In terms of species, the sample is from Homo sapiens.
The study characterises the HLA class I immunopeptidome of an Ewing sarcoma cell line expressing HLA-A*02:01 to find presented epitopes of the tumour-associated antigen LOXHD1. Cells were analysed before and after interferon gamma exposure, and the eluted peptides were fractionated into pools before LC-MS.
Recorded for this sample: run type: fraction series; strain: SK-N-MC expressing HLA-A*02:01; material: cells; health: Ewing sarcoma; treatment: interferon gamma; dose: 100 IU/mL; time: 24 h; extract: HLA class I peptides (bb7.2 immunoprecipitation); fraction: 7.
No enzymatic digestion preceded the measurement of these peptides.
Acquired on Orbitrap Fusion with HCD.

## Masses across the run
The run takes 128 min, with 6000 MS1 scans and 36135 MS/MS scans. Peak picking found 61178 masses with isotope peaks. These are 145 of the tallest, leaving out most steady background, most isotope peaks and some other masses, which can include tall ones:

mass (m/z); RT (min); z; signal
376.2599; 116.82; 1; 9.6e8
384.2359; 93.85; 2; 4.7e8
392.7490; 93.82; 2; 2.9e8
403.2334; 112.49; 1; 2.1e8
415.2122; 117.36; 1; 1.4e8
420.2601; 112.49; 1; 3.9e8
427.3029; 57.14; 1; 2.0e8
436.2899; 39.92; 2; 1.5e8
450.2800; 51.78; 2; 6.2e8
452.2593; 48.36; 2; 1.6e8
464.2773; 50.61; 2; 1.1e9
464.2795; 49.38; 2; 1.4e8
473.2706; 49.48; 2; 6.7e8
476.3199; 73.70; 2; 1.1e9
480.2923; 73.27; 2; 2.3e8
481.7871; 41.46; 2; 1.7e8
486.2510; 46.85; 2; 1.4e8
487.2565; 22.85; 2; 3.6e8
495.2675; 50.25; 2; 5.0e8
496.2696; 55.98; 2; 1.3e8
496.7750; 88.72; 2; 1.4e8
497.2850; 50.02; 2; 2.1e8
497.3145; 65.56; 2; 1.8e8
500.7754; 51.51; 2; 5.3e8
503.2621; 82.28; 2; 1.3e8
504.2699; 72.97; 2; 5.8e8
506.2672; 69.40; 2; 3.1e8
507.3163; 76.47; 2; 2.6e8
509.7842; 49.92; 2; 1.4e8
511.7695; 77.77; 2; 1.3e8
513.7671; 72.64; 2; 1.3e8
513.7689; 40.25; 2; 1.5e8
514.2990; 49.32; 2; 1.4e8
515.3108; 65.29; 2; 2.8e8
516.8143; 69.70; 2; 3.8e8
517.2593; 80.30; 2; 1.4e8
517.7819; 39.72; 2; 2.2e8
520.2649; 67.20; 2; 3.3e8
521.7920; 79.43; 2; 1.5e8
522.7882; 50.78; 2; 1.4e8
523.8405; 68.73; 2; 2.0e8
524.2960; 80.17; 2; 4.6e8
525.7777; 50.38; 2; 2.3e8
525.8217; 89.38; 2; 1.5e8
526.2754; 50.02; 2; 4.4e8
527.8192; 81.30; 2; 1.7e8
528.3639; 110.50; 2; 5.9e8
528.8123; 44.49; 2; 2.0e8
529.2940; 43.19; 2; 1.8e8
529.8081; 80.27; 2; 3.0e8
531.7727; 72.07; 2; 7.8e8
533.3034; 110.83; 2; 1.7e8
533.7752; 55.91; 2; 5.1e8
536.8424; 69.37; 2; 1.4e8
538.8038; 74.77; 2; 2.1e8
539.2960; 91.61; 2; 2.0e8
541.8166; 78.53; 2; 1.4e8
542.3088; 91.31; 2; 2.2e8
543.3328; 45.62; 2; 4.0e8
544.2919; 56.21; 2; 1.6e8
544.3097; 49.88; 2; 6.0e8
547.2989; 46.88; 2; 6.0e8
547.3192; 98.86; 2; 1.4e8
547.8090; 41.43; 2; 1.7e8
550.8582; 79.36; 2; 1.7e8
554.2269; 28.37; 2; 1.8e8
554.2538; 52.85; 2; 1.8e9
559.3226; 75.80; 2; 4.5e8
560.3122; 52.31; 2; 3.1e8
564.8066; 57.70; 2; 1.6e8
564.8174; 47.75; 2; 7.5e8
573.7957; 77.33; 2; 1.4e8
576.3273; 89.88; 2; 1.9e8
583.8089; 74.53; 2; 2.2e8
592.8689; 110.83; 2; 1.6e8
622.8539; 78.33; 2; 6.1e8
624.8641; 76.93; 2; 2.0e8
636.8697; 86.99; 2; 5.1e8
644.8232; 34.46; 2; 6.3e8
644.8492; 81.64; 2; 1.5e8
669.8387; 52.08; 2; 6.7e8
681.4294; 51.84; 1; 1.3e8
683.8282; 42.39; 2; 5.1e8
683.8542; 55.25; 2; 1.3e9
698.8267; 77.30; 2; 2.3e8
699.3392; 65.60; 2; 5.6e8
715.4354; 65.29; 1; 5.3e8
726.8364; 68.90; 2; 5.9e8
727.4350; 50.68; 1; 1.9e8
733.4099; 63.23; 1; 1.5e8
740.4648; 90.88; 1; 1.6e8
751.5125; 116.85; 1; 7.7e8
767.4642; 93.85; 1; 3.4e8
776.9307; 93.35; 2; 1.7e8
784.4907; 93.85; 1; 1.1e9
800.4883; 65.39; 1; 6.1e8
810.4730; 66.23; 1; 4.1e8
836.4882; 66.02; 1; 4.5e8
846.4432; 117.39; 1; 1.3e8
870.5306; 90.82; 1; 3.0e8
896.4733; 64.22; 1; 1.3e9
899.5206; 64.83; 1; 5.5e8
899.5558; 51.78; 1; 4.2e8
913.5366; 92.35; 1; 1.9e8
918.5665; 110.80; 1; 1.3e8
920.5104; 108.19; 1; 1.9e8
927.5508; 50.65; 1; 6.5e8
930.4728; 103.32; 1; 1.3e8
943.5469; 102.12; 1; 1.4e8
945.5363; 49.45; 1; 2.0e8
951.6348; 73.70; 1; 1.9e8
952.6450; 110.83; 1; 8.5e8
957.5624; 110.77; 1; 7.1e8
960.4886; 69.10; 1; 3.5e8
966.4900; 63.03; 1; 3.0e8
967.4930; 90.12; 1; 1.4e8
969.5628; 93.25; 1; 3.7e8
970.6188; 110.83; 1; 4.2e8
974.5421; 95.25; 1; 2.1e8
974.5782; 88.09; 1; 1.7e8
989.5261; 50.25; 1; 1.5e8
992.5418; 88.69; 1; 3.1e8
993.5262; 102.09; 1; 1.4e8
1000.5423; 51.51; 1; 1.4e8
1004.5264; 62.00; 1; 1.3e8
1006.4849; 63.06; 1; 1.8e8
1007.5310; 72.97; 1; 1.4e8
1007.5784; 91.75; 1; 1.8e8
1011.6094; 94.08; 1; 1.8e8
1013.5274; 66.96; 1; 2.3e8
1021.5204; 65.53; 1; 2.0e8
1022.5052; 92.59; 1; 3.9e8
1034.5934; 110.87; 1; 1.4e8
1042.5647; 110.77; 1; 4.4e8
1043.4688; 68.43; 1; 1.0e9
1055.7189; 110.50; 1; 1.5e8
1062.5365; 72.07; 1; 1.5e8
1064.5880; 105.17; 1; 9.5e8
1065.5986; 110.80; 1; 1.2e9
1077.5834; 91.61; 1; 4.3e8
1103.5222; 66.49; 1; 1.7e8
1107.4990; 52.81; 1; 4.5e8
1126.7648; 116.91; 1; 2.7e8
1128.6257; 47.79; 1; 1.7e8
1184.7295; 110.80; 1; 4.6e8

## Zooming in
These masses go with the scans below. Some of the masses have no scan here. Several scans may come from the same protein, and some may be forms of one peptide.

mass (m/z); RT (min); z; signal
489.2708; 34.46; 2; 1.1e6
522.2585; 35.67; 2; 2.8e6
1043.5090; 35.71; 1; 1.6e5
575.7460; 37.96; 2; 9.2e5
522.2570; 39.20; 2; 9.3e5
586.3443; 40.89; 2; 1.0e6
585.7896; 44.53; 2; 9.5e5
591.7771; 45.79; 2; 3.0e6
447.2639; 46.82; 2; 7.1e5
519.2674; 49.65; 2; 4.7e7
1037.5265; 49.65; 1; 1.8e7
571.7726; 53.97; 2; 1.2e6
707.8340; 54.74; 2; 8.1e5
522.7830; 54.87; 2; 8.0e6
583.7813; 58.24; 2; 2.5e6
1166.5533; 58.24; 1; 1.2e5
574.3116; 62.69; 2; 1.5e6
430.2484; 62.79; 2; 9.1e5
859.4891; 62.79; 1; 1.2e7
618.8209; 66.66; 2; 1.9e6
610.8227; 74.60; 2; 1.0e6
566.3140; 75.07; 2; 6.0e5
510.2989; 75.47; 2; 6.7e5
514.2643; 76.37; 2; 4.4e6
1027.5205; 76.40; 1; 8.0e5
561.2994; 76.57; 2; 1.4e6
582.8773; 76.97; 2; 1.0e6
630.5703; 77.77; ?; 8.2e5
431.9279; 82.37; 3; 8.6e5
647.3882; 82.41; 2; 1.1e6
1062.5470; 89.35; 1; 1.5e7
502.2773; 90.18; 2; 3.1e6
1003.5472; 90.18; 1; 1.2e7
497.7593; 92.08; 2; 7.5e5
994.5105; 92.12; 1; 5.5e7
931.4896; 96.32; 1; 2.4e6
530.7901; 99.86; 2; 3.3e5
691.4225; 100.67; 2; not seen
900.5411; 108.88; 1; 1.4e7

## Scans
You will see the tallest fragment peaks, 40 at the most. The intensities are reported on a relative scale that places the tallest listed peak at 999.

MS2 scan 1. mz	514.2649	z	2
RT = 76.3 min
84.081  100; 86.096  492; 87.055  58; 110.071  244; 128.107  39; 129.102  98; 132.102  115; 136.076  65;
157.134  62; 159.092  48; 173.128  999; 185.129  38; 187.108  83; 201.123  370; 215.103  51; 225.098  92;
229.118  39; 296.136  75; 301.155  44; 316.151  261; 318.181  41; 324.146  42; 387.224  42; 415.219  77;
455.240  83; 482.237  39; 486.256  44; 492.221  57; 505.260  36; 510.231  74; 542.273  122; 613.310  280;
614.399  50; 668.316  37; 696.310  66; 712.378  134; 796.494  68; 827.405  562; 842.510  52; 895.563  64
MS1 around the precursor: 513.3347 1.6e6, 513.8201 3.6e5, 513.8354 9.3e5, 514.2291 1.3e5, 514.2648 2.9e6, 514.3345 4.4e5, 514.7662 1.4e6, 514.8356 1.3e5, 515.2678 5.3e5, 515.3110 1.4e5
Suggested sequence: SLDVASHWL, 99%
From: CDP-diacylglycerol--inositol 3-phosphatidyltransferase (CDIPT, O14735)
Interpreted peaks:
| m/z | ion |
|---|---|
| 132.102 | y1+ |
| 318.181 | y2+ |
| 455.240 | y3+ |
| 542.273 | y4+ |
| 613.310 | y5+ |
| 712.378 | y6+ |
| 827.405 | y7+ |
| 201.123 | b2+ |
| 316.151 | b3+ |
| 415.219 | b4+ |
| 486.256 | b5+ |
| 173.128 | a2+ |
| 387.224 | a4+ |
| 505.260 | parent-H2O++ |
| 187.108 | DV-CO internal |
| 215.103 | DV internal |
| 225.098 | SH internal |
| 229.118 | LD internal |
| 296.136 | ASH internal |
| 324.146 | HW internal |
| 86.096 | immonium L/I |
| 110.071 | immonium H |
| 159.092 | immonium W |

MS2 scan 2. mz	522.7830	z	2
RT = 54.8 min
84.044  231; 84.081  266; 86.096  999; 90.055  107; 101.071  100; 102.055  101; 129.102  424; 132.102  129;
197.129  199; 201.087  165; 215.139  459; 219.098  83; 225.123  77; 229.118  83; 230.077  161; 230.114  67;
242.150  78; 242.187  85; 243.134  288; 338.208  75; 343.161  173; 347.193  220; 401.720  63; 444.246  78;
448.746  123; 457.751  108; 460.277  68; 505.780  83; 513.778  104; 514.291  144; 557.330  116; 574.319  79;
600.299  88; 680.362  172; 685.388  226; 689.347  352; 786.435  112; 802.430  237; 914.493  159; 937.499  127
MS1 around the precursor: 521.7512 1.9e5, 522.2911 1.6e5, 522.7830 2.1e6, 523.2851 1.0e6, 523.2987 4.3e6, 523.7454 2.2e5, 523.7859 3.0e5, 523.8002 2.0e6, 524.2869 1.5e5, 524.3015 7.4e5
Suggested sequence: ELIDNLKEA, 99%
From: Protein-L-isoaspartate O-methyltransferase domain-containing protein 2 (PCMTD2, Q9NV79)
Interpreted peaks:
| m/z | ion |
|---|---|
| 90.055 | y1+ |
| 219.098 | y2+ |
| 347.193 | y3+ |
| 460.277 | y4+ |
| 574.319 | y5+ |
| 689.347 | y6+ |
| 802.430 | y7+ |
| 401.720 | y7++ |
| 243.134 | b2+ |
| 201.087 | y2-H2O+ |
| 225.123 | b2-H2O+ |
| 338.208 | b3-H2O+ |
| 680.362 | b6-H2O+ |
| 937.499 | b8-H2O+ |
| 102.055 | a1+ |
| 215.139 | a2+ |
| 513.778 | parent-H2O++ |
| 229.118 | ID internal |
| 230.077 | DN internal |
| 343.161 | IDN internal |
| 84.044 | immonium E-H2O |
| 84.081 | immonium K-NH3 |
| 86.096 | immonium L/I |
Further peaks fit a co-eluting peptide: KLSDLQTQL, 2+, precursor 523.30. Ions: y1+ 132.102, b2+ 242.187, b4+ 444.246, b5+ 557.330, b6+ 685.388, b7+ 786.435, b8+ 914.493

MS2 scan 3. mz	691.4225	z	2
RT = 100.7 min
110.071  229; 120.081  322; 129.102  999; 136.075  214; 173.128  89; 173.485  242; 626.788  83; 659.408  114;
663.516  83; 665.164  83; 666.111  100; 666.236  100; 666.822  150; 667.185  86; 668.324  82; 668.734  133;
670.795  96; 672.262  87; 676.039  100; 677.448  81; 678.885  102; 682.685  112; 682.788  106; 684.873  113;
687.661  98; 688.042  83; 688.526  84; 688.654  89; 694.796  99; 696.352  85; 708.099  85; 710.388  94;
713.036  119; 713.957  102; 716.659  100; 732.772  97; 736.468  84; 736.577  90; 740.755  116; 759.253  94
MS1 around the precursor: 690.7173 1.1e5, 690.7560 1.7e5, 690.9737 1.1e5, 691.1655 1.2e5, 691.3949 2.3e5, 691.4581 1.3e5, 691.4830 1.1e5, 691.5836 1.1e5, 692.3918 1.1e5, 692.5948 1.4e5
Suggested sequence: no reliable match

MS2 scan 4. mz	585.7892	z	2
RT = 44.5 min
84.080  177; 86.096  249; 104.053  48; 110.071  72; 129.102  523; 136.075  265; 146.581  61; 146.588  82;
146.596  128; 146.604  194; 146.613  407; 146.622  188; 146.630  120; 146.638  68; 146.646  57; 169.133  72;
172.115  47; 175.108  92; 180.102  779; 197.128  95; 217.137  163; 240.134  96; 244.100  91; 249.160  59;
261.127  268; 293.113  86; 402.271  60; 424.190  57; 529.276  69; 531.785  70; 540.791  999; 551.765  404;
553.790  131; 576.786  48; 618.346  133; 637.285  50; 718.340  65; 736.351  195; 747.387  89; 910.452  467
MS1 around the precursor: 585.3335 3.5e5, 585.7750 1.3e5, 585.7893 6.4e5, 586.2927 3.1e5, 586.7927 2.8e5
Suggested sequence: LM(ox)YESEKVGV, 99%
From: Synaptosomal-associated protein 29 (SNAP29, O95721)
Interpreted peaks:
| m/z | ion |
|---|---|
| 175.108 | y2+ |
| 402.271 | y4+ |
| 618.346 | y6+ |
| 747.387 | y7+ |
| 910.452 | y8+ |
| 261.127 | b2+ |
| 424.190 | b3+ |
| 197.128 | b2-CH4SO+ |
| 553.790 | parent-CH4SO++ |
| 576.786 | parent-H2O++ |
| 84.080 | immonium K-NH3 |
| 86.096 | immonium L/I |
| 104.053 | immonium M |
| 136.075 | immonium Y |

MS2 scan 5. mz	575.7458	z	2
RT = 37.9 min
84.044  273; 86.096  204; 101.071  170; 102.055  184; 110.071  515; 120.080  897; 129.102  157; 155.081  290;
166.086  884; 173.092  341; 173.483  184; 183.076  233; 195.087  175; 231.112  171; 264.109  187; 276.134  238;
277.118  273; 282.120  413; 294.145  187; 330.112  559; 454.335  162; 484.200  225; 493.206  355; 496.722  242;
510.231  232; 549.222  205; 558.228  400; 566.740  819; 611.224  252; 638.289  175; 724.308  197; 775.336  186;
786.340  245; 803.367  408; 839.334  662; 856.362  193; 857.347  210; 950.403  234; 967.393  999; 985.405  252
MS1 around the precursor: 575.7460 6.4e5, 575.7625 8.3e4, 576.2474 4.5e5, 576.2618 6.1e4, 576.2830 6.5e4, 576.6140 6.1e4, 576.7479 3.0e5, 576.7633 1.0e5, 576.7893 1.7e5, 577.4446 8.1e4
Suggested sequence: EAM(ox)SGHIDQF, 90%
From: Cytoskeleton-associated protein 5 (CKAP5, Q14008)
Interpreted peaks:
| m/z | ion |
|---|---|
| 166.086 | y1+ |
| 294.145 | y2+ |
| 803.367 | y7+ |
| 950.403 | y8+ |
| 857.347 | b8+ |
| 985.405 | b9+ |
| 493.206 | b9++ |
| 276.134 | y2-H2O+ |
| 277.118 | y2-NH3+ |
| 786.340 | y7-NH3+ |
| 183.076 | b2-H2O+ |
| 330.112 | b3-H2O+ |
| 611.224 | b6-H2O+ |
| 724.308 | b7-H2O+ |
| 839.334 | b8-H2O+ |
| 967.393 | b9-H2O+ |
| 484.200 | b9-H2O++ |
| 102.055 | a1+ |
| 173.092 | a2+ |
| 566.740 | parent-H2O++ |
| 195.087 | GH internal |
| 264.109 | SGH-H2O internal |
| 282.120 | SGH internal |
| 84.044 | immonium E-H2O |
| 86.096 | immonium L/I |
| 101.071 | immonium Q |
| 110.071 | immonium H |
| 120.080 | immonium F |

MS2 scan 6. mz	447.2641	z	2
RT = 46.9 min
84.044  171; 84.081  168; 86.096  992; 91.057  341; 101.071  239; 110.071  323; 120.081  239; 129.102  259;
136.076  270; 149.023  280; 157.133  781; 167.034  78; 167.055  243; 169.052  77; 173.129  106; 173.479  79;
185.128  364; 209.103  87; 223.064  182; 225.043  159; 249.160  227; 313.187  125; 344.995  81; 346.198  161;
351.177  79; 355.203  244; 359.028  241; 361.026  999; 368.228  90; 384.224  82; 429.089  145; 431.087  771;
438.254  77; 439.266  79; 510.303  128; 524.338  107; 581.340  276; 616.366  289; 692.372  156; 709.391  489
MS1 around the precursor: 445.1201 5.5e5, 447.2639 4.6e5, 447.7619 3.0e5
Suggested sequence: ALQAAAHVL, 99%
From: Zinc finger HIT domain-containing protein 2 (ZNHIT2, Q9UHR6)
Interpreted peaks:
| m/z | ion |
|---|---|
| 368.228 | y3+ |
| 439.266 | y4+ |
| 510.303 | y5+ |
| 581.340 | y6+ |
| 355.203 | y7++ |
| 185.128 | b2+ |
| 313.187 | b3+ |
| 384.224 | b4+ |
| 692.372 | y7-NH3+ |
| 157.133 | a2+ |
| 438.254 | parent-H2O++ |
| 209.103 | AH internal |
| 351.177 | AAAH internal |
| 84.044 | immonium Q-NH3 |
| 86.096 | immonium L/I |
| 101.071 | immonium Q |
| 110.071 | immonium H |

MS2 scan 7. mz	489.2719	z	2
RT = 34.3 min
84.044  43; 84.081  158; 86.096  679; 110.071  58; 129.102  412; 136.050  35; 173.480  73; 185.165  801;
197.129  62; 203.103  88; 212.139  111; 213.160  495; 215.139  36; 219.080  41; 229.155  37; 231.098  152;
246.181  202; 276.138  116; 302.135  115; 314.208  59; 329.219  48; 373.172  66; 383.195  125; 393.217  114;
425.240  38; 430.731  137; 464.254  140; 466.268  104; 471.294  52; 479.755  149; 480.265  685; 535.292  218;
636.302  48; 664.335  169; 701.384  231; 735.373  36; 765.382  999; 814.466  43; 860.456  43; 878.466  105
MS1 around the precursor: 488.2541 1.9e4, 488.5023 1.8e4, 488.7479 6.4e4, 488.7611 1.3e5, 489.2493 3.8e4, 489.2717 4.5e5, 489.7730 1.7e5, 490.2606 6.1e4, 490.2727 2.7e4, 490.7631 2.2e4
Suggested sequence: VLTEAAM(ox)KV, 99%
From: HEAT repeat-containing protein 6 (HEATR6, Q6AI08)
Interpreted peaks:
| m/z | ion |
|---|---|
| 246.181 | y2+ |
| 393.217 | y3+ |
| 464.254 | y4+ |
| 535.292 | y5+ |
| 664.335 | y6+ |
| 765.382 | y7+ |
| 383.195 | y7++ |
| 878.466 | y8+ |
| 213.160 | b2+ |
| 314.208 | b3+ |
| 860.456 | b8+ |
| 430.731 | b8++ |
| 229.155 | y2-NH3+ |
| 329.219 | y3-CH4SO+ |
| 471.294 | y5-CH4SO+ |
| 701.384 | y7-CH4SO+ |
| 814.466 | y8-CH4SO+ |
| 425.240 | b4-H2O+ |
| 185.165 | a2+ |
| 480.265 | parent-H2O++ |
| 197.129 | LT-H2O internal |
| 203.103 | TE-CO internal |
| 215.139 | LT internal |
| 219.080 | AM(ox) internal |
| 231.098 | TE internal |
| 276.138 | M(ox)K internal |
| 302.135 | TEA internal |
| 373.172 | TEAA internal |
| 84.044 | immonium E-H2O |
| 84.081 | immonium K-NH3 |
| 86.096 | immonium L/I |

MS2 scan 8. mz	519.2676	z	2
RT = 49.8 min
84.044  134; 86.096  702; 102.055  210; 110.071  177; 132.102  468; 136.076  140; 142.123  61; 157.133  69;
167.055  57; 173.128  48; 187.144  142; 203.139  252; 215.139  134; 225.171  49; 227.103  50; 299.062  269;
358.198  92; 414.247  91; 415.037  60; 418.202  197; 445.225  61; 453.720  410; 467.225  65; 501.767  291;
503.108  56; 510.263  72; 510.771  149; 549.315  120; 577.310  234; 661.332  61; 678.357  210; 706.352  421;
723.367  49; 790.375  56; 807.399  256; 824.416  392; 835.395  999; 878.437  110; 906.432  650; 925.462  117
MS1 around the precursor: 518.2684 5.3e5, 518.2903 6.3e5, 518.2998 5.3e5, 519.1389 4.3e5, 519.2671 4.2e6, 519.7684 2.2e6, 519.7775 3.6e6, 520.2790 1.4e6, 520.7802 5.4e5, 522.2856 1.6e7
Suggested sequence: RLSGYEEAL, 99%
From: Cytoskeleton-associated protein 5 (CKAP5, Q14008)
Interpreted peaks:
| m/z | ion |
|---|---|
| 132.102 | y1+ |
| 203.139 | y2+ |
| 414.247 | b4+ |
| 577.310 | b5+ |
| 706.352 | b6+ |
| 835.395 | b7+ |
| 418.202 | b7++ |
| 906.432 | b8+ |
| 453.720 | b8++ |
| 549.315 | a5+ |
| 678.357 | a6+ |
| 807.399 | a7+ |
| 878.437 | a8+ |
| 510.263 | parent-H2O++ |
| 84.044 | immonium E-H2O |
| 86.096 | immonium L/I |
| 102.055 | immonium E |
| 136.076 | immonium Y |
Further peaks fit a co-eluting peptide: LTTEVHPEL, 2+, precursor 519.78. Ions: b2+ 215.139, y3+ 358.198, y6+ 723.367, y7+ 824.416, y8+ 925.462

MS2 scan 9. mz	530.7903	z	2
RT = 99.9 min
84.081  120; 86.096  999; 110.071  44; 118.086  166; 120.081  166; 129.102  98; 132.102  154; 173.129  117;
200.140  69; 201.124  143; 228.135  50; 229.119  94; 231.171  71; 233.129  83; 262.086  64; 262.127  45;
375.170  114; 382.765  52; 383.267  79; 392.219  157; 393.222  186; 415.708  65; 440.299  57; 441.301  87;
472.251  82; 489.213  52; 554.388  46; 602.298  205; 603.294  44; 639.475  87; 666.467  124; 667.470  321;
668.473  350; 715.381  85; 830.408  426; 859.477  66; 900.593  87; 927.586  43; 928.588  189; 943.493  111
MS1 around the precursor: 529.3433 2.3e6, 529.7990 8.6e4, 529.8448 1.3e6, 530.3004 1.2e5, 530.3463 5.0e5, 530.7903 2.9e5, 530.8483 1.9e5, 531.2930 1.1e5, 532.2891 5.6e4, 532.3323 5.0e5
Suggested sequence: NIM(ox)NIIDIV, 35%; NIM(ox)NLIDIV, 30%; NIM(ox)NIIDLV, 30%
Leucine and isoleucine cannot be told apart here.
From: Potassium voltage-gated channel subfamily A member 2 (KCNA2, P16389) (or a close relative)
Interpreted peaks for the first candidate:
| m/z | ion |
|---|---|
| 118.086 | y1+ |
| 231.171 | y2+ |
| 228.135 | b2+ |
| 375.170 | b3+ |
| 489.213 | b4+ |
| 602.298 | b5+ |
| 715.381 | b6+ |
| 830.408 | b7+ |
| 943.493 | b8+ |
| 200.140 | a2+ |
| 201.124 | ID-CO internal |
| 229.119 | ID internal |
| 262.086 | M(ox)N internal |
| 86.096 | immonium L/I |

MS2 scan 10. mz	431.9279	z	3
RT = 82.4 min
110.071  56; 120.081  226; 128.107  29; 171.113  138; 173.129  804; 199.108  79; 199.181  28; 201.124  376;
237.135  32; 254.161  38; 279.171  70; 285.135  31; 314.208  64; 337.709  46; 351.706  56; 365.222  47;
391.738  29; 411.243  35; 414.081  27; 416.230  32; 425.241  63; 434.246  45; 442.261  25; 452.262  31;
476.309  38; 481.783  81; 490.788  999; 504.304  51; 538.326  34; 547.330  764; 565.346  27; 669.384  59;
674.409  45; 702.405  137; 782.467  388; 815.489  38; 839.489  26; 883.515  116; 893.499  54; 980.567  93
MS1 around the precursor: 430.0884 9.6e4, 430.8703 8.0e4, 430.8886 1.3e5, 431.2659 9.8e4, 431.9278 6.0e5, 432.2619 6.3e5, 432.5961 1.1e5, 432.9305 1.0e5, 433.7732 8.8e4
Suggested sequence: SLIPTPRLHFL, 99%
From: Tubulin gamma-2 chain (TUBG2, Q9NRH3) (or a close relative)
Interpreted peaks:
| m/z | ion |
|---|---|
| 279.171 | y2+ |
| 416.230 | y3+ |
| 782.467 | y6+ |
| 391.738 | y6++ |
| 883.515 | y7+ |
| 442.261 | y7++ |
| 980.567 | y8+ |
| 490.788 | y8++ |
| 547.330 | y9++ |
| 365.222 | y9+++ |
| 201.124 | b2+ |
| 314.208 | b3+ |
| 481.783 | y8-H2O++ |
| 538.326 | y9-H2O++ |
| 173.129 | a2+ |
| 171.113 | PT-CO internal |
| 199.108 | PT internal |
| 254.161 | PR internal |
| 285.135 | HF internal |
| 452.262 | PTPR internal |
| 504.304 | PRLH internal |
| 565.346 | PTPRL internal |
| 702.405 | PTPRLH internal |
| 110.071 | immonium H |
| 120.081 | immonium F |

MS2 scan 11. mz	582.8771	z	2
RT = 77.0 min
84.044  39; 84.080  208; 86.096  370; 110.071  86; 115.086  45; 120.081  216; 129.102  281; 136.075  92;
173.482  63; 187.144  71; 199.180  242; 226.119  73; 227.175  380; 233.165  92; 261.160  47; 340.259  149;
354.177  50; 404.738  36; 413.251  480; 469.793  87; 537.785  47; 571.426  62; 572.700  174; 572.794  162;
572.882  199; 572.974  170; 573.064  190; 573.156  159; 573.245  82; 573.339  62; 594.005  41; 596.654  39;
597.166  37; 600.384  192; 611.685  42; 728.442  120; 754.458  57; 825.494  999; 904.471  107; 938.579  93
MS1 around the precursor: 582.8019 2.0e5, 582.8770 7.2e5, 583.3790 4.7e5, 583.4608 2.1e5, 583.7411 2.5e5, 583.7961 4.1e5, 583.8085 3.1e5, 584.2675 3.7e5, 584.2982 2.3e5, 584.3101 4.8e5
Suggested sequence: LLIPQGAILRA, 90%
From: YEATS domain-containing protein 2 (YEATS2, Q9ULM3)
Interpreted peaks:
| m/z | ion |
|---|---|
| 600.384 | y6+ |
| 728.442 | y7+ |
| 825.494 | y8+ |
| 413.251 | y8++ |
| 938.579 | y9+ |
| 469.793 | y9++ |
| 227.175 | b2+ |
| 340.259 | b3+ |
| 404.738 | y8-NH3++ |
| 199.180 | a2+ |
| 226.119 | PQ internal |
| 354.177 | PQGA internal |
| 84.044 | immonium Q-NH3 |
| 86.096 | immonium L/I |

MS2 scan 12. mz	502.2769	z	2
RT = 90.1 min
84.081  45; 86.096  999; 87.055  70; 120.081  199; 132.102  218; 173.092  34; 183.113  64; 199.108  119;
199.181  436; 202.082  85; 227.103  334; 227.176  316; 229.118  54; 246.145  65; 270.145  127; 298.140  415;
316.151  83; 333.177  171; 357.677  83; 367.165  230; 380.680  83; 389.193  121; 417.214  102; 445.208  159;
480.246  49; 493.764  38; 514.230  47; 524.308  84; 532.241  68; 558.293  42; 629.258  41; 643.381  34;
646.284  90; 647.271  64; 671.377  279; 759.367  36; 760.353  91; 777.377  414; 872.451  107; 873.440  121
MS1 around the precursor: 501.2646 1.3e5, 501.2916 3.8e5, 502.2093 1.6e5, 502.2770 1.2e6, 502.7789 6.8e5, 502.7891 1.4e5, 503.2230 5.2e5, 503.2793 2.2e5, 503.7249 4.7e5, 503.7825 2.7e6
Suggested sequence: ILPEAFSNL, 99%
From: HEAT repeat-containing protein 6 (HEATR6, Q6AI08)
Interpreted peaks:
| m/z | ion |
|---|---|
| 132.102 | y1+ |
| 246.145 | y2+ |
| 333.177 | y3+ |
| 480.246 | y4+ |
| 777.377 | y7+ |
| 227.176 | b2+ |
| 524.308 | b5+ |
| 671.377 | b6+ |
| 872.451 | b8+ |
| 229.118 | y2-NH3+ |
| 316.151 | y3-NH3+ |
| 759.367 | y7-H2O+ |
| 760.353 | y7-NH3+ |
| 873.440 | y8-NH3+ |
| 199.181 | a2+ |
| 643.381 | a6+ |
| 493.764 | parent-NH3++ |
| 199.108 | PE-CO internal |
| 202.082 | SN internal |
| 227.103 | PE internal |
| 298.140 | PEA internal |
| 445.208 | PEAF internal |
| 532.241 | PEAFS internal |
| 646.284 | PEAFSN internal |
| 86.096 | immonium L/I |
| 87.055 | immonium N |
| 120.081 | immonium F |

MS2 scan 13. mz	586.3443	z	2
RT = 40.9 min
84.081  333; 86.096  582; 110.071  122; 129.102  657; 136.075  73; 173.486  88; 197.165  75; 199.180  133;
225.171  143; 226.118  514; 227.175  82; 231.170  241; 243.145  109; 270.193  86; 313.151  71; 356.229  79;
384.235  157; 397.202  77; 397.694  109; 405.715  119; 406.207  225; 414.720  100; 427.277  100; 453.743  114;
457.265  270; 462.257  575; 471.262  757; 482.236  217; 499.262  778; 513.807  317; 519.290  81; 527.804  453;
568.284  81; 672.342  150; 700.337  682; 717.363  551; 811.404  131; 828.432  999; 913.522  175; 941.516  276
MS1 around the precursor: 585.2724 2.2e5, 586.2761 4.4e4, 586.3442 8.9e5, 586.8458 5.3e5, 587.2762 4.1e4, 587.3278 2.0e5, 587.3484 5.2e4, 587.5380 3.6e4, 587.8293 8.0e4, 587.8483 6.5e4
Suggested sequence: RLNDSNKILV, 99%
From: Cytoskeleton-associated protein 5 (CKAP5, Q14008)
Interpreted peaks:
| m/z | ion |
|---|---|
| 231.170 | y2+ |
| 270.193 | b2+ |
| 384.235 | b3+ |
| 499.262 | b4+ |
| 700.337 | b6+ |
| 828.432 | b7+ |
| 414.720 | b7++ |
| 941.516 | b8+ |
| 471.262 | b8++ |
| 527.804 | b9++ |
| 482.236 | b4-NH3+ |
| 568.284 | b5-H2O+ |
| 811.404 | b7-NH3+ |
| 405.715 | b7-H2O++ |
| 406.207 | b7-NH3++ |
| 462.257 | b8-H2O++ |
| 519.290 | b9-NH3++ |
| 672.342 | a6+ |
| 913.522 | a8+ |
| 199.180 | IL-CO internal |
| 227.175 | IL internal |
| 243.145 | NK internal |
| 356.229 | NKI internal |
| 84.081 | immonium K-NH3 |
| 86.096 | immonium L/I |

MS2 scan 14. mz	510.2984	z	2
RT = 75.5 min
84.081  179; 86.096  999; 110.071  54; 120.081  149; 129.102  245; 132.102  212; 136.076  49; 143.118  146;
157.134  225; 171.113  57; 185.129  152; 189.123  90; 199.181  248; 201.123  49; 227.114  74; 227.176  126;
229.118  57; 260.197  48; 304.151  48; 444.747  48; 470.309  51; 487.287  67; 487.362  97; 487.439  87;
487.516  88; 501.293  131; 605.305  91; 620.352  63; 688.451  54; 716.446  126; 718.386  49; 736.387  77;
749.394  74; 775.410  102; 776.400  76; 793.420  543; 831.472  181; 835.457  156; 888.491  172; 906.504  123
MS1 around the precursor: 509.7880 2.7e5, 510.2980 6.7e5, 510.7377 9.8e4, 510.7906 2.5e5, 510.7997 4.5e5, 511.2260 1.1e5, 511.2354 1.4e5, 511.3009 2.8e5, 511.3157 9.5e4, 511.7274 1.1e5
Suggested sequence: LLSRFVDGL, 99%
From: Helicase MOV-10 (MOV10, Q9HCE1)
Interpreted peaks:
| m/z | ion |
|---|---|
| 132.102 | y1+ |
| 189.123 | y2+ |
| 304.151 | y3+ |
| 793.420 | y7+ |
| 906.504 | y8+ |
| 227.176 | b2+ |
| 470.309 | b4+ |
| 716.446 | b6+ |
| 831.472 | b7+ |
| 888.491 | b8+ |
| 444.747 | b8++ |
| 171.113 | y2-H2O+ |
| 775.410 | y7-H2O+ |
| 776.400 | y7-NH3+ |
| 199.181 | a2+ |
| 688.451 | a6+ |
| 501.293 | parent-H2O++ |
| 201.123 | LS internal |
| 86.096 | immonium L/I |
| 120.081 | immonium F |

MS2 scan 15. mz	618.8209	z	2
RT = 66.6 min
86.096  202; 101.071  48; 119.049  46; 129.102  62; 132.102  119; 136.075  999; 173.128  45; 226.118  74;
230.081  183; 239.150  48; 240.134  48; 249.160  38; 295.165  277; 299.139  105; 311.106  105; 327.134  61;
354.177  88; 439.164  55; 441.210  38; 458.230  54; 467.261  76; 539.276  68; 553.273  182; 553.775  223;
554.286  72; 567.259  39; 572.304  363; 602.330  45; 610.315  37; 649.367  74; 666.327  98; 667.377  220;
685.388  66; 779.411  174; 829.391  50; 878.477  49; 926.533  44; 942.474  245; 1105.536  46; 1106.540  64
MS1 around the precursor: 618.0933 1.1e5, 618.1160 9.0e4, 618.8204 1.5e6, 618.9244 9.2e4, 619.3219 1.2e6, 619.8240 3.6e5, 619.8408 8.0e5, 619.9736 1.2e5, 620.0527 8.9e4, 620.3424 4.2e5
Suggested sequence: YM(ox)QKVIYYL, 99%
From: Phosphatidylinositol N-acetylglucosaminyltransferase subunit H (PIGH, Q14442)
Interpreted peaks:
| m/z | ion |
|---|---|
| 132.102 | y1+ |
| 295.165 | y2+ |
| 458.230 | y3+ |
| 926.533 | y7+ |
| 311.106 | b2+ |
| 439.164 | b3+ |
| 567.259 | b4+ |
| 666.327 | b5+ |
| 779.411 | b6+ |
| 942.474 | b7+ |
| 1105.536 | b8+ |
| 553.273 | b8++ |
| 602.330 | b5-CH4SO+ |
| 878.477 | b7-CH4SO+ |
| 299.139 | YY-CO internal |
| 327.134 | YY internal |
| 86.096 | immonium L/I |
| 101.071 | immonium Q |
| 136.075 | immonium Y |
| 553.775 | b8++ iso1 |

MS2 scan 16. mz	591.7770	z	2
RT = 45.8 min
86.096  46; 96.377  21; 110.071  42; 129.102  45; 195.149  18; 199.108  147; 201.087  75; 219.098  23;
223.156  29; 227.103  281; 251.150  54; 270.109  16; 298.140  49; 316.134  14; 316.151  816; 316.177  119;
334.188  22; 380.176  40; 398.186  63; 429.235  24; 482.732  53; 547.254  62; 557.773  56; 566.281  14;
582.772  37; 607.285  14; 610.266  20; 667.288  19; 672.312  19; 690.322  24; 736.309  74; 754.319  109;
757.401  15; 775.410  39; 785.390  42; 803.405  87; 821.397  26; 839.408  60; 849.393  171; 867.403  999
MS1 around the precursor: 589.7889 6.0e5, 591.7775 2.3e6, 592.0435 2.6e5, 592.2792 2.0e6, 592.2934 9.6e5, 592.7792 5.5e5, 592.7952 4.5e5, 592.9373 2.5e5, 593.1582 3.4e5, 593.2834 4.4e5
Suggested sequence: HLM(ox)PDGSLPEA, 99%
From: Sphingomyelin phosphodiesterase (SMPD1, P17405)
Interpreted peaks:
| m/z | ion |
|---|---|
| 219.098 | y2+ |
| 316.151 | y3+ |
| 429.235 | y4+ |
| 251.150 | b2+ |
| 398.186 | b3+ |
| 610.266 | b5+ |
| 667.288 | b6+ |
| 754.319 | b7+ |
| 867.403 | b8+ |
| 482.732 | b9++ |
| 547.254 | b10++ |
| 201.087 | y2-H2O+ |
| 298.140 | y3-H2O+ |
| 334.188 | b3-CH4SO+ |
| 380.176 | b3-H2O+ |
| 690.322 | b7-CH4SO+ |
| 736.309 | b7-H2O+ |
| 803.405 | b8-CH4SO+ |
| 849.393 | b8-H2O+ |
| 223.156 | a2+ |
| 839.408 | a8+ |
| 582.772 | parent-H2O++ |
| 199.108 | PE-CO internal |
| 227.103 | PE internal |
| 270.109 | PDG internal |
| 86.096 | immonium L/I |
| 110.071 | immonium H |

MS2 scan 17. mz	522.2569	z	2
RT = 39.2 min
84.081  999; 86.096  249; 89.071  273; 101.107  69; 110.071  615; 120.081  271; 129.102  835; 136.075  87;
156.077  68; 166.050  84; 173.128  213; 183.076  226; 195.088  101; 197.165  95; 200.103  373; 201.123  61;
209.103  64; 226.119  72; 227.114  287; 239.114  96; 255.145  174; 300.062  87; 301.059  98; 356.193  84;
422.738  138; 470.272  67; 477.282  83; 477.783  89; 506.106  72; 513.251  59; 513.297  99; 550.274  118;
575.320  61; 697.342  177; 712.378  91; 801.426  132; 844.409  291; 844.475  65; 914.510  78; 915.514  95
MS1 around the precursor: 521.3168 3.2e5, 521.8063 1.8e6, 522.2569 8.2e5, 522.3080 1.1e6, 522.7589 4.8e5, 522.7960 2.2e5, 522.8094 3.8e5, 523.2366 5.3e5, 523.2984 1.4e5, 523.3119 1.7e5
Suggested sequence: AQFFGHTHV, 99%
From: Sphingomyelin phosphodiesterase (SMPD1, P17405)
Interpreted peaks:
| m/z | ion |
|---|---|
| 255.145 | y2+ |
| 356.193 | y3+ |
| 550.274 | y5+ |
| 697.342 | y6+ |
| 844.409 | y7+ |
| 200.103 | b2+ |
| 183.076 | b2-NH3+ |
| 513.251 | parent-H2O++ |
| 110.071 | immonium H |
| 120.081 | immonium F |

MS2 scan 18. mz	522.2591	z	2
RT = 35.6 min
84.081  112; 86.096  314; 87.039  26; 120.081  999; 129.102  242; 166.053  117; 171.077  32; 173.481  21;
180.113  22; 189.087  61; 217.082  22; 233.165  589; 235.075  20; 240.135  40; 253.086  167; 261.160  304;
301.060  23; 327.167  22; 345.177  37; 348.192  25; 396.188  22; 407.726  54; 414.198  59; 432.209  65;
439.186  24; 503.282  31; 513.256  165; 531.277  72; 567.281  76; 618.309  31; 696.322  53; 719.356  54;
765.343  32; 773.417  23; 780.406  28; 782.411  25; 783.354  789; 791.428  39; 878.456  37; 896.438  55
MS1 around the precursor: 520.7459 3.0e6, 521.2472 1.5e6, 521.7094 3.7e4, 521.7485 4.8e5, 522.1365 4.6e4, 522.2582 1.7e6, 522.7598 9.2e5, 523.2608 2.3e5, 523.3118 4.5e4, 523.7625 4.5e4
Suggested sequence: FLSEKSVSM(ox), 99%
From: Cyclic AMP-responsive element-binding protein 3-like protein 2 (CREB3L2, Q70SY1)
Interpreted peaks:
| m/z | ion |
|---|---|
| 166.053 | y1+ |
| 253.086 | y2+ |
| 439.186 | y4+ |
| 567.281 | y5+ |
| 696.322 | y6+ |
| 783.354 | y7+ |
| 896.438 | y8+ |
| 261.160 | b2+ |
| 348.192 | b3+ |
| 791.428 | b7+ |
| 878.456 | b8+ |
| 189.087 | y2-CH4SO+ |
| 235.075 | y2-H2O+ |
| 503.282 | y5-CH4SO+ |
| 719.356 | y7-CH4SO+ |
| 765.343 | y7-H2O+ |
| 773.417 | b7-H2O+ |
| 233.165 | a2+ |
| 513.256 | parent-H2O++ |
| 217.082 | SE internal |
| 327.167 | SEK-H2O internal |
| 345.177 | SEK internal |
| 432.209 | SEKS internal |
| 84.081 | immonium K-NH3 |
| 86.096 | immonium L/I |
| 120.081 | immonium F |

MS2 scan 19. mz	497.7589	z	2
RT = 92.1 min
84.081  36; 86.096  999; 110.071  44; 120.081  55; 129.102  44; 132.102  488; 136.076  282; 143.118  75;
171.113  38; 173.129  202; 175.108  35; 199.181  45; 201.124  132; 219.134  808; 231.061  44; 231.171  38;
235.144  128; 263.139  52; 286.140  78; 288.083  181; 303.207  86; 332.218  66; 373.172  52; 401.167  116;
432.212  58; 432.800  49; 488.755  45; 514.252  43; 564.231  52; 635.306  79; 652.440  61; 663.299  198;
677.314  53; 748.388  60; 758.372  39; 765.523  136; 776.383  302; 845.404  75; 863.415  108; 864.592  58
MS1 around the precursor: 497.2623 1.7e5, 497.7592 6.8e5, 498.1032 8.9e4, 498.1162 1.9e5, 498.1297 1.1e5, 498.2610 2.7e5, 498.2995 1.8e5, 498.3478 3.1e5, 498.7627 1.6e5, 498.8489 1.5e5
Suggested sequence: YVDDGLISL, 99%
From: Pyruvate kinase PKM (PKM, P14618)
Interpreted peaks:
| m/z | ion |
|---|---|
| 132.102 | y1+ |
| 219.134 | y2+ |
| 332.218 | y3+ |
| 263.139 | b2+ |
| 663.299 | b6+ |
| 776.383 | b7+ |
| 863.415 | b8+ |
| 201.124 | y2-H2O+ |
| 758.372 | b7-H2O+ |
| 845.404 | b8-H2O+ |
| 235.144 | a2+ |
| 635.306 | a6+ |
| 748.388 | a7+ |
| 488.755 | parent-H2O++ |
| 143.118 | GL-CO internal |
| 171.113 | GL internal |
| 231.061 | DD internal |
| 286.140 | DGL internal |
| 288.083 | DDG internal |
| 401.167 | DDGL internal |
| 86.096 | immonium L/I |
| 136.076 | immonium Y |

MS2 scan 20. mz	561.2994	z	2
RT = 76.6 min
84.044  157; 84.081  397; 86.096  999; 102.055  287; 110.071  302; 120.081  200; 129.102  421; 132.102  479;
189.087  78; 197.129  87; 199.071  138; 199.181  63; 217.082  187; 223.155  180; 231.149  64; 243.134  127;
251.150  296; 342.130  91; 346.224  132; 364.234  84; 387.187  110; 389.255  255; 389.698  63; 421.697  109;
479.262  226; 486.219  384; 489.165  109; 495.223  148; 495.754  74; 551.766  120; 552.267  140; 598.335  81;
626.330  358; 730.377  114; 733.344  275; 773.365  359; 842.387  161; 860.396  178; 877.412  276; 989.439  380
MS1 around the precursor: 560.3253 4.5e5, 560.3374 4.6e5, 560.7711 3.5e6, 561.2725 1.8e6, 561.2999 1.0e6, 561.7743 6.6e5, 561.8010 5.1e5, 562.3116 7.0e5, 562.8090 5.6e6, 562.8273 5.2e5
Suggested sequence: KLFPEDM(ox)IL, 98%
From: Serine/threonine-protein kinase Nek3 (NEK3, P51956)
Interpreted peaks:
| m/z | ion |
|---|---|
| 132.102 | y1+ |
| 733.344 | y6+ |
| 389.255 | b3+ |
| 730.377 | b6+ |
| 877.412 | b7+ |
| 495.754 | b8++ |
| 342.130 | PED internal |
| 489.165 | PEDM(ox) internal |
| 84.044 | immonium E-H2O |
| 84.081 | immonium K-NH3 |
| 86.096 | immonium L/I |
| 102.055 | immonium E |
| 120.081 | immonium F |
Further peaks fit a co-eluting peptide: HLIDFM(ox)SEI, 2+, precursor 560.77. Ions: b2+ 251.150, b3+ 364.234, b4+ 479.262, b5+ 626.330, b6+ 773.365, b7+ 860.396, b8+ 989.439

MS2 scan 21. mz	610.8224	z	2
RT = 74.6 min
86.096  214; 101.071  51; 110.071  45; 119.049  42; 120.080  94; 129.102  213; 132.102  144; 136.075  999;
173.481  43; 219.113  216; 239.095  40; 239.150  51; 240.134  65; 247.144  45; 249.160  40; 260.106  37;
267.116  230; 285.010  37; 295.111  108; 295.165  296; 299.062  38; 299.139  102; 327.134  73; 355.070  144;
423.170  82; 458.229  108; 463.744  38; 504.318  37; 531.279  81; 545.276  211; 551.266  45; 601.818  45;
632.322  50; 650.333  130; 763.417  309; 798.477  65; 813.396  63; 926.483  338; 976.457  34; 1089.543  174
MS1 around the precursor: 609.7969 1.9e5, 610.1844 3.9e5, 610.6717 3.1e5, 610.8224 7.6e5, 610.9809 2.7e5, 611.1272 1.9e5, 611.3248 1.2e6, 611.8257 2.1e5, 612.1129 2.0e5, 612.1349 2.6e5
Compared with scan 15, the neutral mass is about 16.00 Da lighter. Recurring here: scan 15's y1+, y2+ and y3+. Shifted by that mass: scan 15's b2+ to 295.111, b3+ to 423.170, b4+ to 551.266, b5+ to 650.333, b6+ to 763.417.
Suggested sequence: YMQKVIYYL, 99%
From: Phosphatidylinositol N-acetylglucosaminyltransferase subunit H (PIGH, Q14442)
Interpreted peaks:
| m/z | ion |
|---|---|
| 132.102 | y1+ |
| 295.165 | y2+ |
| 458.229 | y3+ |
| 798.477 | y6+ |
| 295.111 | b2+ |
| 423.170 | b3+ |
| 551.266 | b4+ |
| 650.333 | b5+ |
| 763.417 | b6+ |
| 926.483 | b7+ |
| 463.744 | b7++ |
| 1089.543 | b8+ |
| 545.276 | b8++ |
| 632.322 | b5-H2O+ |
| 267.116 | a2+ |
| 601.818 | parent-H2O++ |
| 260.106 | MQ internal |
| 299.139 | YY-CO internal |
| 327.134 | YY internal |
| 504.318 | KVIY internal |
| 86.096 | immonium L/I |
| 101.071 | immonium Q |
| 136.075 | immonium Y |

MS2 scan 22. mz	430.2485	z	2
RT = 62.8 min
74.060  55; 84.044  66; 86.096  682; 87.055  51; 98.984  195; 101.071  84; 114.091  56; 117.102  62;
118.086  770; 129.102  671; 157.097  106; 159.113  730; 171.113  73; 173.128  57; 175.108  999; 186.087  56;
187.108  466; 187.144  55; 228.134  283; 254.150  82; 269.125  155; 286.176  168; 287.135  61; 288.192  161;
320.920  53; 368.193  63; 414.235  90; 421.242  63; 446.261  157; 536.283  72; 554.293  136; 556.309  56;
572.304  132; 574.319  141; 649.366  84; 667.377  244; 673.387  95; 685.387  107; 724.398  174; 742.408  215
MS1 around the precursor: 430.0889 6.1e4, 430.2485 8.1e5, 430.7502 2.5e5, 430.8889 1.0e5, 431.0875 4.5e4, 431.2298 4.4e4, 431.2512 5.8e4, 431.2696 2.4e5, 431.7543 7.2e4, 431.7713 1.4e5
Suggested sequence: SVVQGTLGV, 99%
From: YEATS domain-containing protein 2 (YEATS2, Q9ULM3)
Interpreted peaks:
| m/z | ion |
|---|---|
| 118.086 | y1+ |
| 175.108 | y2+ |
| 288.192 | y3+ |
| 446.261 | y5+ |
| 574.319 | y6+ |
| 673.387 | y7+ |
| 187.108 | b2+ |
| 286.176 | b3+ |
| 414.235 | b4+ |
| 572.304 | b6+ |
| 685.387 | b7+ |
| 742.408 | b8+ |
| 157.097 | y2-H2O+ |
| 556.309 | y6-H2O+ |
| 554.293 | b6-H2O+ |
| 667.377 | b7-H2O+ |
| 724.398 | b8-H2O+ |
| 159.113 | a2+ |
| 421.242 | parent-H2O++ |
| 171.113 | LG internal |
| 186.087 | QG internal |
| 228.134 | VQ internal |
| 269.125 | QGT-H2O internal |
| 287.135 | QGT internal |
| 74.060 | immonium T |
| 84.044 | immonium Q-NH3 |
| 86.096 | immonium L/I |
| 101.071 | immonium Q |

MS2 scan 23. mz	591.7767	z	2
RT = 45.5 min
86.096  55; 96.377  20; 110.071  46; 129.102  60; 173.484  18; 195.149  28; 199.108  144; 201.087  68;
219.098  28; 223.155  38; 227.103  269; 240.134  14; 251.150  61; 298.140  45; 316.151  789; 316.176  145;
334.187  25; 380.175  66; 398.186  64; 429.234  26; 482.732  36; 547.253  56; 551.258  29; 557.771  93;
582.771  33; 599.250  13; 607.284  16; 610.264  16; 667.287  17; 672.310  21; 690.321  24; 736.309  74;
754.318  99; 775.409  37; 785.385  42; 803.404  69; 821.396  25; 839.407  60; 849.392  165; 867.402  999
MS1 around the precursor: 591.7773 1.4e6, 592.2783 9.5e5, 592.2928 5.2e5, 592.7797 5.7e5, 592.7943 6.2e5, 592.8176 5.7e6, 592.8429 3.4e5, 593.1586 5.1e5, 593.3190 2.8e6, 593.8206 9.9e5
The same precursor as scan 16 and at about the same time. Shared peaks include that scan's b6+, b7+, b8+, b9++, b10++, y2+, y3+ and y4+.
Suggested sequence: HLM(ox)PDGSLPEA, 99%
From: Sphingomyelin phosphodiesterase (SMPD1, P17405)
Interpreted peaks:
| m/z | ion |
|---|---|
| 219.098 | y2+ |
| 316.151 | y3+ |
| 429.234 | y4+ |
| 251.150 | b2+ |
| 398.186 | b3+ |
| 610.264 | b5+ |
| 667.287 | b6+ |
| 754.318 | b7+ |
| 867.402 | b8+ |
| 482.732 | b9++ |
| 547.253 | b10++ |
| 201.087 | y2-H2O+ |
| 298.140 | y3-H2O+ |
| 334.187 | b3-CH4SO+ |
| 380.175 | b3-H2O+ |
| 690.321 | b7-CH4SO+ |
| 736.309 | b7-H2O+ |
| 803.404 | b8-CH4SO+ |
| 849.392 | b8-H2O+ |
| 223.155 | a2+ |
| 839.407 | a8+ |
| 582.771 | parent-H2O++ |
| 199.108 | PE-CO internal |
| 227.103 | PE internal |
| 86.096 | immonium L/I |
| 110.071 | immonium H |

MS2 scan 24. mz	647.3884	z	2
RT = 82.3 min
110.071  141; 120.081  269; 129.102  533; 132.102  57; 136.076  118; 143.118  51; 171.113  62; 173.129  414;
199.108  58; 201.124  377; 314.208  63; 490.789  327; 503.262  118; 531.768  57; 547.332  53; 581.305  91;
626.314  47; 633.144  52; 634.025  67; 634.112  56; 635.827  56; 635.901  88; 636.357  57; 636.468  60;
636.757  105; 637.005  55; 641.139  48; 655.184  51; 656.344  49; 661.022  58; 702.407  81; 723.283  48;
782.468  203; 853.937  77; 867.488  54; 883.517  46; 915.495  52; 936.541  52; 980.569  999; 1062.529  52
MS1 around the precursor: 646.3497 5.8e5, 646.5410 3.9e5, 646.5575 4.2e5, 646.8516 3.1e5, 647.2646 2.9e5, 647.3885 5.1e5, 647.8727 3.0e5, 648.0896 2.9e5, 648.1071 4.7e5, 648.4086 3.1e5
The same neutral mass as scan 10, in a different charge state and at about the same time. Recurring here: scan 10's b2+, b3+, y6+, y7+, y8+, y8++ and y9++.
Suggested sequence: SLIPTPRLHFL, 99%
From: Tubulin gamma-2 chain (TUBG2, Q9NRH3) (or a close relative)
Interpreted peaks:
| m/z | ion |
|---|---|
| 132.102 | y1+ |
| 782.468 | y6+ |
| 883.517 | y7+ |
| 980.569 | y8+ |
| 490.789 | y8++ |
| 547.332 | y9++ |
| 201.124 | b2+ |
| 314.208 | b3+ |
| 173.129 | a2+ |
| 171.113 | PT-CO internal |
| 199.108 | PT internal |
| 702.407 | PTPRLH internal |
| 110.071 | immonium H |
| 120.081 | immonium F |

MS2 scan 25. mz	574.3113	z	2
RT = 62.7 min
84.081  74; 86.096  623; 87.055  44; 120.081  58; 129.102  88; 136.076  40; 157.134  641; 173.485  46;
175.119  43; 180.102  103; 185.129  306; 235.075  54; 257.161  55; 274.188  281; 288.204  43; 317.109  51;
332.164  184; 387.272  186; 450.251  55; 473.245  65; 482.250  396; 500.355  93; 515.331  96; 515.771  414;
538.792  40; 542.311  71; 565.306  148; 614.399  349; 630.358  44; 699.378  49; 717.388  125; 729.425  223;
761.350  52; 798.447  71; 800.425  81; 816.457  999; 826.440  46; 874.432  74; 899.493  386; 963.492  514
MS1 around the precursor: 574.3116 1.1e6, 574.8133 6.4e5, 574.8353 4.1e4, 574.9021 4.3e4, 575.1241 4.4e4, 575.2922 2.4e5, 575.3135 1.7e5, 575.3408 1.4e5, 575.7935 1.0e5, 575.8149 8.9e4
Suggested sequence: ALM(ox)SDNLLRV, 99%
From: Kelch domain-containing protein 7B (KLHDC7B, Q96G42)
Interpreted peaks:
| m/z | ion |
|---|---|
| 274.188 | y2+ |
| 387.272 | y3+ |
| 500.355 | y4+ |
| 614.399 | y5+ |
| 729.425 | y6+ |
| 816.457 | y7+ |
| 963.492 | y8+ |
| 482.250 | y8++ |
| 538.792 | y9++ |
| 185.129 | b2+ |
| 332.164 | b3+ |
| 761.350 | b7+ |
| 874.432 | b8+ |
| 515.771 | b9++ |
| 257.161 | y2-NH3+ |
| 798.447 | y7-H2O+ |
| 899.493 | y8-CH4SO+ |
| 450.251 | y8-CH4SO++ |
| 473.245 | y8-H2O++ |
| 157.134 | a2+ |
| 542.311 | parent-CH4SO++ |
| 565.306 | parent-H2O++ |
| 235.075 | M(ox)S internal |
| 317.109 | SDN internal |
| 86.096 | immonium L/I |
| 87.055 | immonium N |

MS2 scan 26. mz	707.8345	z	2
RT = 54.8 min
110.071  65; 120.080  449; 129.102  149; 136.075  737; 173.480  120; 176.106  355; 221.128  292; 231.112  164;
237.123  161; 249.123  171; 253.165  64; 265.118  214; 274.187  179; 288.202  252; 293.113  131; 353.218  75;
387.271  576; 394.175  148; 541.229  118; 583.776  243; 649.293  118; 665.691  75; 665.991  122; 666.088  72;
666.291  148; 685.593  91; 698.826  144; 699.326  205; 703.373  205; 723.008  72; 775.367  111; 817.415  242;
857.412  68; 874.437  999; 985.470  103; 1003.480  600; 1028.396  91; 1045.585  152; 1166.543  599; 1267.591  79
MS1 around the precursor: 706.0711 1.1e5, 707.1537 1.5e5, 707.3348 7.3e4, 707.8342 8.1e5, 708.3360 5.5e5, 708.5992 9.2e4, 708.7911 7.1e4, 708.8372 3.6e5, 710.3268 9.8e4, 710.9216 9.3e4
Suggested sequence: FTYEGNSNDIRV, 99%
From: Drebrin-like protein (DBNL, Q9UJU6)
Interpreted peaks:
| m/z | ion |
|---|---|
| 274.187 | y2+ |
| 387.271 | y3+ |
| 703.373 | y6+ |
| 817.415 | y7+ |
| 874.437 | y8+ |
| 1003.480 | y9+ |
| 1166.543 | y10+ |
| 583.776 | y10++ |
| 1267.591 | y11+ |
| 249.123 | b2+ |
| 541.229 | b4+ |
| 1028.396 | b9+ |
| 649.293 | b11++ |
| 857.412 | y8-NH3+ |
| 985.470 | y9-H2O+ |
| 231.112 | b2-H2O+ |
| 394.175 | b3-H2O+ |
| 221.128 | a2+ |
| 698.826 | parent-H2O++ |
| 699.326 | parent-NH3++ |
| 237.123 | TY-CO internal |
| 265.118 | TY internal |
| 293.113 | YE internal |
| 120.080 | immonium F |
| 136.075 | immonium Y |

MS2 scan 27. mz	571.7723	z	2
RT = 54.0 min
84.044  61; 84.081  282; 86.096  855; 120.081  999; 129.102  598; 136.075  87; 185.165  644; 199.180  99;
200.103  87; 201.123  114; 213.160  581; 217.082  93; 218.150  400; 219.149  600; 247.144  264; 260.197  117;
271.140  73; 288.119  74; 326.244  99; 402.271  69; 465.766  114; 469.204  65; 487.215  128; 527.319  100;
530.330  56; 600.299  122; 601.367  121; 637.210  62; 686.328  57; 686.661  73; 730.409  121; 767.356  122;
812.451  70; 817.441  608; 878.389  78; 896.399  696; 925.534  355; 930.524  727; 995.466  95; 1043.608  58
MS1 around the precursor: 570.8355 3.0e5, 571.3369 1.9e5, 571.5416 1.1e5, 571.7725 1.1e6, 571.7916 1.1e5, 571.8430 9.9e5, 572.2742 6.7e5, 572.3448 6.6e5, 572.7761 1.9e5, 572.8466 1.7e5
Suggested sequence: FVEDDNYKL, 99%
From: Ras-specific guanine nucleotide-releasing factor RalGPS1 (RALGPS1, Q5JS13) (or a close relative)
Interpreted peaks:
| m/z | ion |
|---|---|
| 260.197 | y2+ |
| 767.356 | y6+ |
| 896.399 | y7+ |
| 995.466 | y8+ |
| 247.144 | b2+ |
| 878.389 | y7-H2O+ |
| 219.149 | a2+ |
| 84.044 | immonium E-H2O |
| 84.081 | immonium K-NH3 |
| 86.096 | immonium L/I |
| 120.081 | immonium F |
| 136.075 | immonium Y |
Further peaks fit a co-eluting peptide: VLISEAQAIKA, 2+, precursor 571.84. Ions: b2+ 213.160, y2+ 218.150, b3+ 326.244, y4+ 402.271, y5+ 530.330, y6+ 601.367, y7+ 730.409, b8+ 812.451, y8+ 817.441, b9+ 925.534, y9+ 930.524, y10+ 1043.608

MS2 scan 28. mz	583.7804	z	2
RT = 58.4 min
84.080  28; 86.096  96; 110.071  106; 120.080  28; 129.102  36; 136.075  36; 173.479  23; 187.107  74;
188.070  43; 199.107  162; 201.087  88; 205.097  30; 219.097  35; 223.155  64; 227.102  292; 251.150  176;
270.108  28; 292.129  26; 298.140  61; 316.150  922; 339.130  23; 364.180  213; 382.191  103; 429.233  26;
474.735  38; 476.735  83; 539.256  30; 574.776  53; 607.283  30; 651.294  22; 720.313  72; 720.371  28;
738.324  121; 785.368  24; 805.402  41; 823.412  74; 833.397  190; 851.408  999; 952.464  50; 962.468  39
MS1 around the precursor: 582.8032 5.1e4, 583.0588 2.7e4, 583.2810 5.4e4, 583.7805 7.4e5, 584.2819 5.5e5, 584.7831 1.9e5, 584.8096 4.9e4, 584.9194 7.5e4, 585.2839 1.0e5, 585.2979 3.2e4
Against scan 23, this peptide measures about 15.99 Da lighter. The peaks in common include scan 23's b2+, y2+, y3+ and y4+. Moved by the same mass, divided by the ion's charge: that scan's b3+ to 382.191, b6+ to 651.294, b7+ to 738.324, b8+ to 851.408, b9++ to 474.735.
Suggested sequence: HLMPDGSLPEA, 99%
From: Sphingomyelin phosphodiesterase (SMPD1, P17405)
Interpreted peaks:
| m/z | ion |
|---|---|
| 219.097 | y2+ |
| 316.150 | y3+ |
| 429.233 | y4+ |
| 785.368 | y8+ |
| 251.150 | b2+ |
| 382.191 | b3+ |
| 651.294 | b6+ |
| 738.324 | b7+ |
| 851.408 | b8+ |
| 474.735 | b9++ |
| 539.256 | b10++ |
| 201.087 | y2-H2O+ |
| 298.140 | y3-H2O+ |
| 364.180 | b3-H2O+ |
| 720.313 | b7-H2O+ |
| 833.397 | b8-H2O+ |
| 223.155 | a2+ |
| 823.412 | a8+ |
| 574.776 | parent-H2O++ |
| 199.107 | PE-CO internal |
| 227.102 | PE internal |
| 270.108 | PDG internal |
| 86.096 | immonium L/I |
| 110.071 | immonium H |

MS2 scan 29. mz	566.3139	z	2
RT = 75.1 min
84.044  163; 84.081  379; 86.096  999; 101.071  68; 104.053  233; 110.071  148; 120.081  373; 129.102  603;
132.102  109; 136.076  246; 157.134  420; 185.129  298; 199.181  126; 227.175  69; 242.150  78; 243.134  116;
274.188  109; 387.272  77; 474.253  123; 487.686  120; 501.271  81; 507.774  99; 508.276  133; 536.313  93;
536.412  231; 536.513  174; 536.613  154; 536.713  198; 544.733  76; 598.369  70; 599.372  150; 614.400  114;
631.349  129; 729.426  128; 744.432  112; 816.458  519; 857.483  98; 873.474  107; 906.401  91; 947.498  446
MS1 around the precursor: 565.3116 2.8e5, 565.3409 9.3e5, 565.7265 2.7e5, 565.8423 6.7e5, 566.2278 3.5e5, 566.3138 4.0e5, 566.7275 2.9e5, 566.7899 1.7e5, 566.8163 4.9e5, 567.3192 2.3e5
Compared with scan 25, this peptide measures about 15.99 Da lighter. Recurring here: that scan's b2+, y2+, y3+, y5+, y6+ and y7+. Moved by the same mass, divided by the ion's charge: scan 25's b9++ to 507.774, y8+ to 947.498, y8++ to 474.253.
Suggested sequence: ALMSDNLLRV, 99%
From: Kelch domain-containing protein 7B (KLHDC7B, Q96G42)
Interpreted peaks:
| m/z | ion |
|---|---|
| 274.188 | y2+ |
| 387.272 | y3+ |
| 614.400 | y5+ |
| 729.426 | y6+ |
| 816.458 | y7+ |
| 947.498 | y8+ |
| 474.253 | y8++ |
| 185.129 | b2+ |
| 507.774 | b9++ |
| 157.134 | a2+ |
| 199.181 | LL-CO internal |
| 227.175 | LL internal |
| 86.096 | immonium L/I |
| 104.053 | immonium M |

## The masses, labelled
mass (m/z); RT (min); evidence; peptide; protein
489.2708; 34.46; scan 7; VLTEAAM(ox)KV; HEATR6
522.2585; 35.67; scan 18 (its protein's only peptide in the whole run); FLSEKSVSM(ox); CREB3L2 (rests on one peptide)
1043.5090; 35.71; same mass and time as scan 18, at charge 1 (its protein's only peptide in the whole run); FLSEKSVSM(ox); CREB3L2 (rests on one peptide)
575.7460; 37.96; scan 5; EAM(ox)SGHIDQF; CKAP5
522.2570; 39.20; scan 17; AQFFGHTHV; SMPD1
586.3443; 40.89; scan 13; RLNDSNKILV; CKAP5
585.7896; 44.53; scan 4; LM(ox)YESEKVGV; SNAP29
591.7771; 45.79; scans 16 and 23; HLM(ox)PDGSLPEA; SMPD1
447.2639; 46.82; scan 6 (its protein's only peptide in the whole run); ALQAAAHVL; ZNHIT2 (rests on one peptide)
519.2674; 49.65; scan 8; RLSGYEEAL; CKAP5
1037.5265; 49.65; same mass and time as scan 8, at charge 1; RLSGYEEAL; CKAP5
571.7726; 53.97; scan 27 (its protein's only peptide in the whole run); FVEDDNYKL; RALGPS1 (or a close relative) (rests on one peptide)
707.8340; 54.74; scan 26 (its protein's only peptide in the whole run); FTYEGNSNDIRV; DBNL (rests on one peptide)
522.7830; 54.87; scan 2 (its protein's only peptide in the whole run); ELIDNLKEA; PCMTD2 (rests on one peptide)
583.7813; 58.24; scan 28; HLMPDGSLPEA; SMPD1
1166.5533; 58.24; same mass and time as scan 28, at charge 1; HLMPDGSLPEA; SMPD1
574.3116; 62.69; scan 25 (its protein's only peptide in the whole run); ALM(ox)SDNLLRV; KLHDC7B (rests on one peptide)
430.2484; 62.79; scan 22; SVVQGTLGV; YEATS2
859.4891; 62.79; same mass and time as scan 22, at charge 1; SVVQGTLGV; YEATS2
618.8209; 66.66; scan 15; YM(ox)QKVIYYL; PIGH
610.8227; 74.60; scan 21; YMQKVIYYL; PIGH
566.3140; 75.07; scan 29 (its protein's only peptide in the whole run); ALMSDNLLRV; KLHDC7B (rests on one peptide)
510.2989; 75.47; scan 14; LLSRFVDGL; MOV10
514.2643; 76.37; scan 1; SLDVASHWL; CDIPT
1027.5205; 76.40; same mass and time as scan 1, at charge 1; SLDVASHWL; CDIPT
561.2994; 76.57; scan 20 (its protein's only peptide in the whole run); KLFPEDM(ox)IL; NEK3 (rests on one peptide)
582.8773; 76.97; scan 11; LLIPQGAILRA; YEATS2
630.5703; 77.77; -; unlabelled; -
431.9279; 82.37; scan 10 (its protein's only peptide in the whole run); SLIPTPRLHFL; TUBG2 (or a close relative) (rests on one peptide)
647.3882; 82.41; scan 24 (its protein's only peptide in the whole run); SLIPTPRLHFL; TUBG2 (or a close relative) (rests on one peptide)
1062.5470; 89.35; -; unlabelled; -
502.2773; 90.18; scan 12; ILPEAFSNL; HEATR6
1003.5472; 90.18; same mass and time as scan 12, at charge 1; ILPEAFSNL; HEATR6
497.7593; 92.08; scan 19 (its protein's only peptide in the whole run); YVDDGLISL; PKM (rests on one peptide)
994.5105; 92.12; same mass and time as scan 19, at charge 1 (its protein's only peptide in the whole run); YVDDGLISL; PKM (rests on one peptide)
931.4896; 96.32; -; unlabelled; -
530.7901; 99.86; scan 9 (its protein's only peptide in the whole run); NIM(ox)NIIDIV (I or L uncertain); KCNA2 (or a close relative) (rests on one peptide)
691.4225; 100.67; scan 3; unlabelled; -
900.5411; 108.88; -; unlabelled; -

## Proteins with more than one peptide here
- Scans 5, 8 and 13: 3 peptides of Cytoskeleton-associated protein 5 (CKAP5, Q14008). These scans cover residues 24-32, 908-917 and 1575-1584 of its 2032 residues.
- Scans 7 and 12: 2 peptides of HEAT repeat-containing protein 6 (HEATR6, Q6AI08). These scans cover residues 799-807 and 964-972 of its 1181 residues.
- Scans 11 and 22: 2 peptides of YEATS domain-containing protein 2 (YEATS2, Q9ULM3). These scans cover residues 775-785 and 880-888 of its 1422 residues.
- Scans 16, 17, 23 and 28: 2 peptides of Sphingomyelin phosphodiesterase (SMPD1, P17405). These scans cover residues 454-462 and 611-621 of its 631 residues.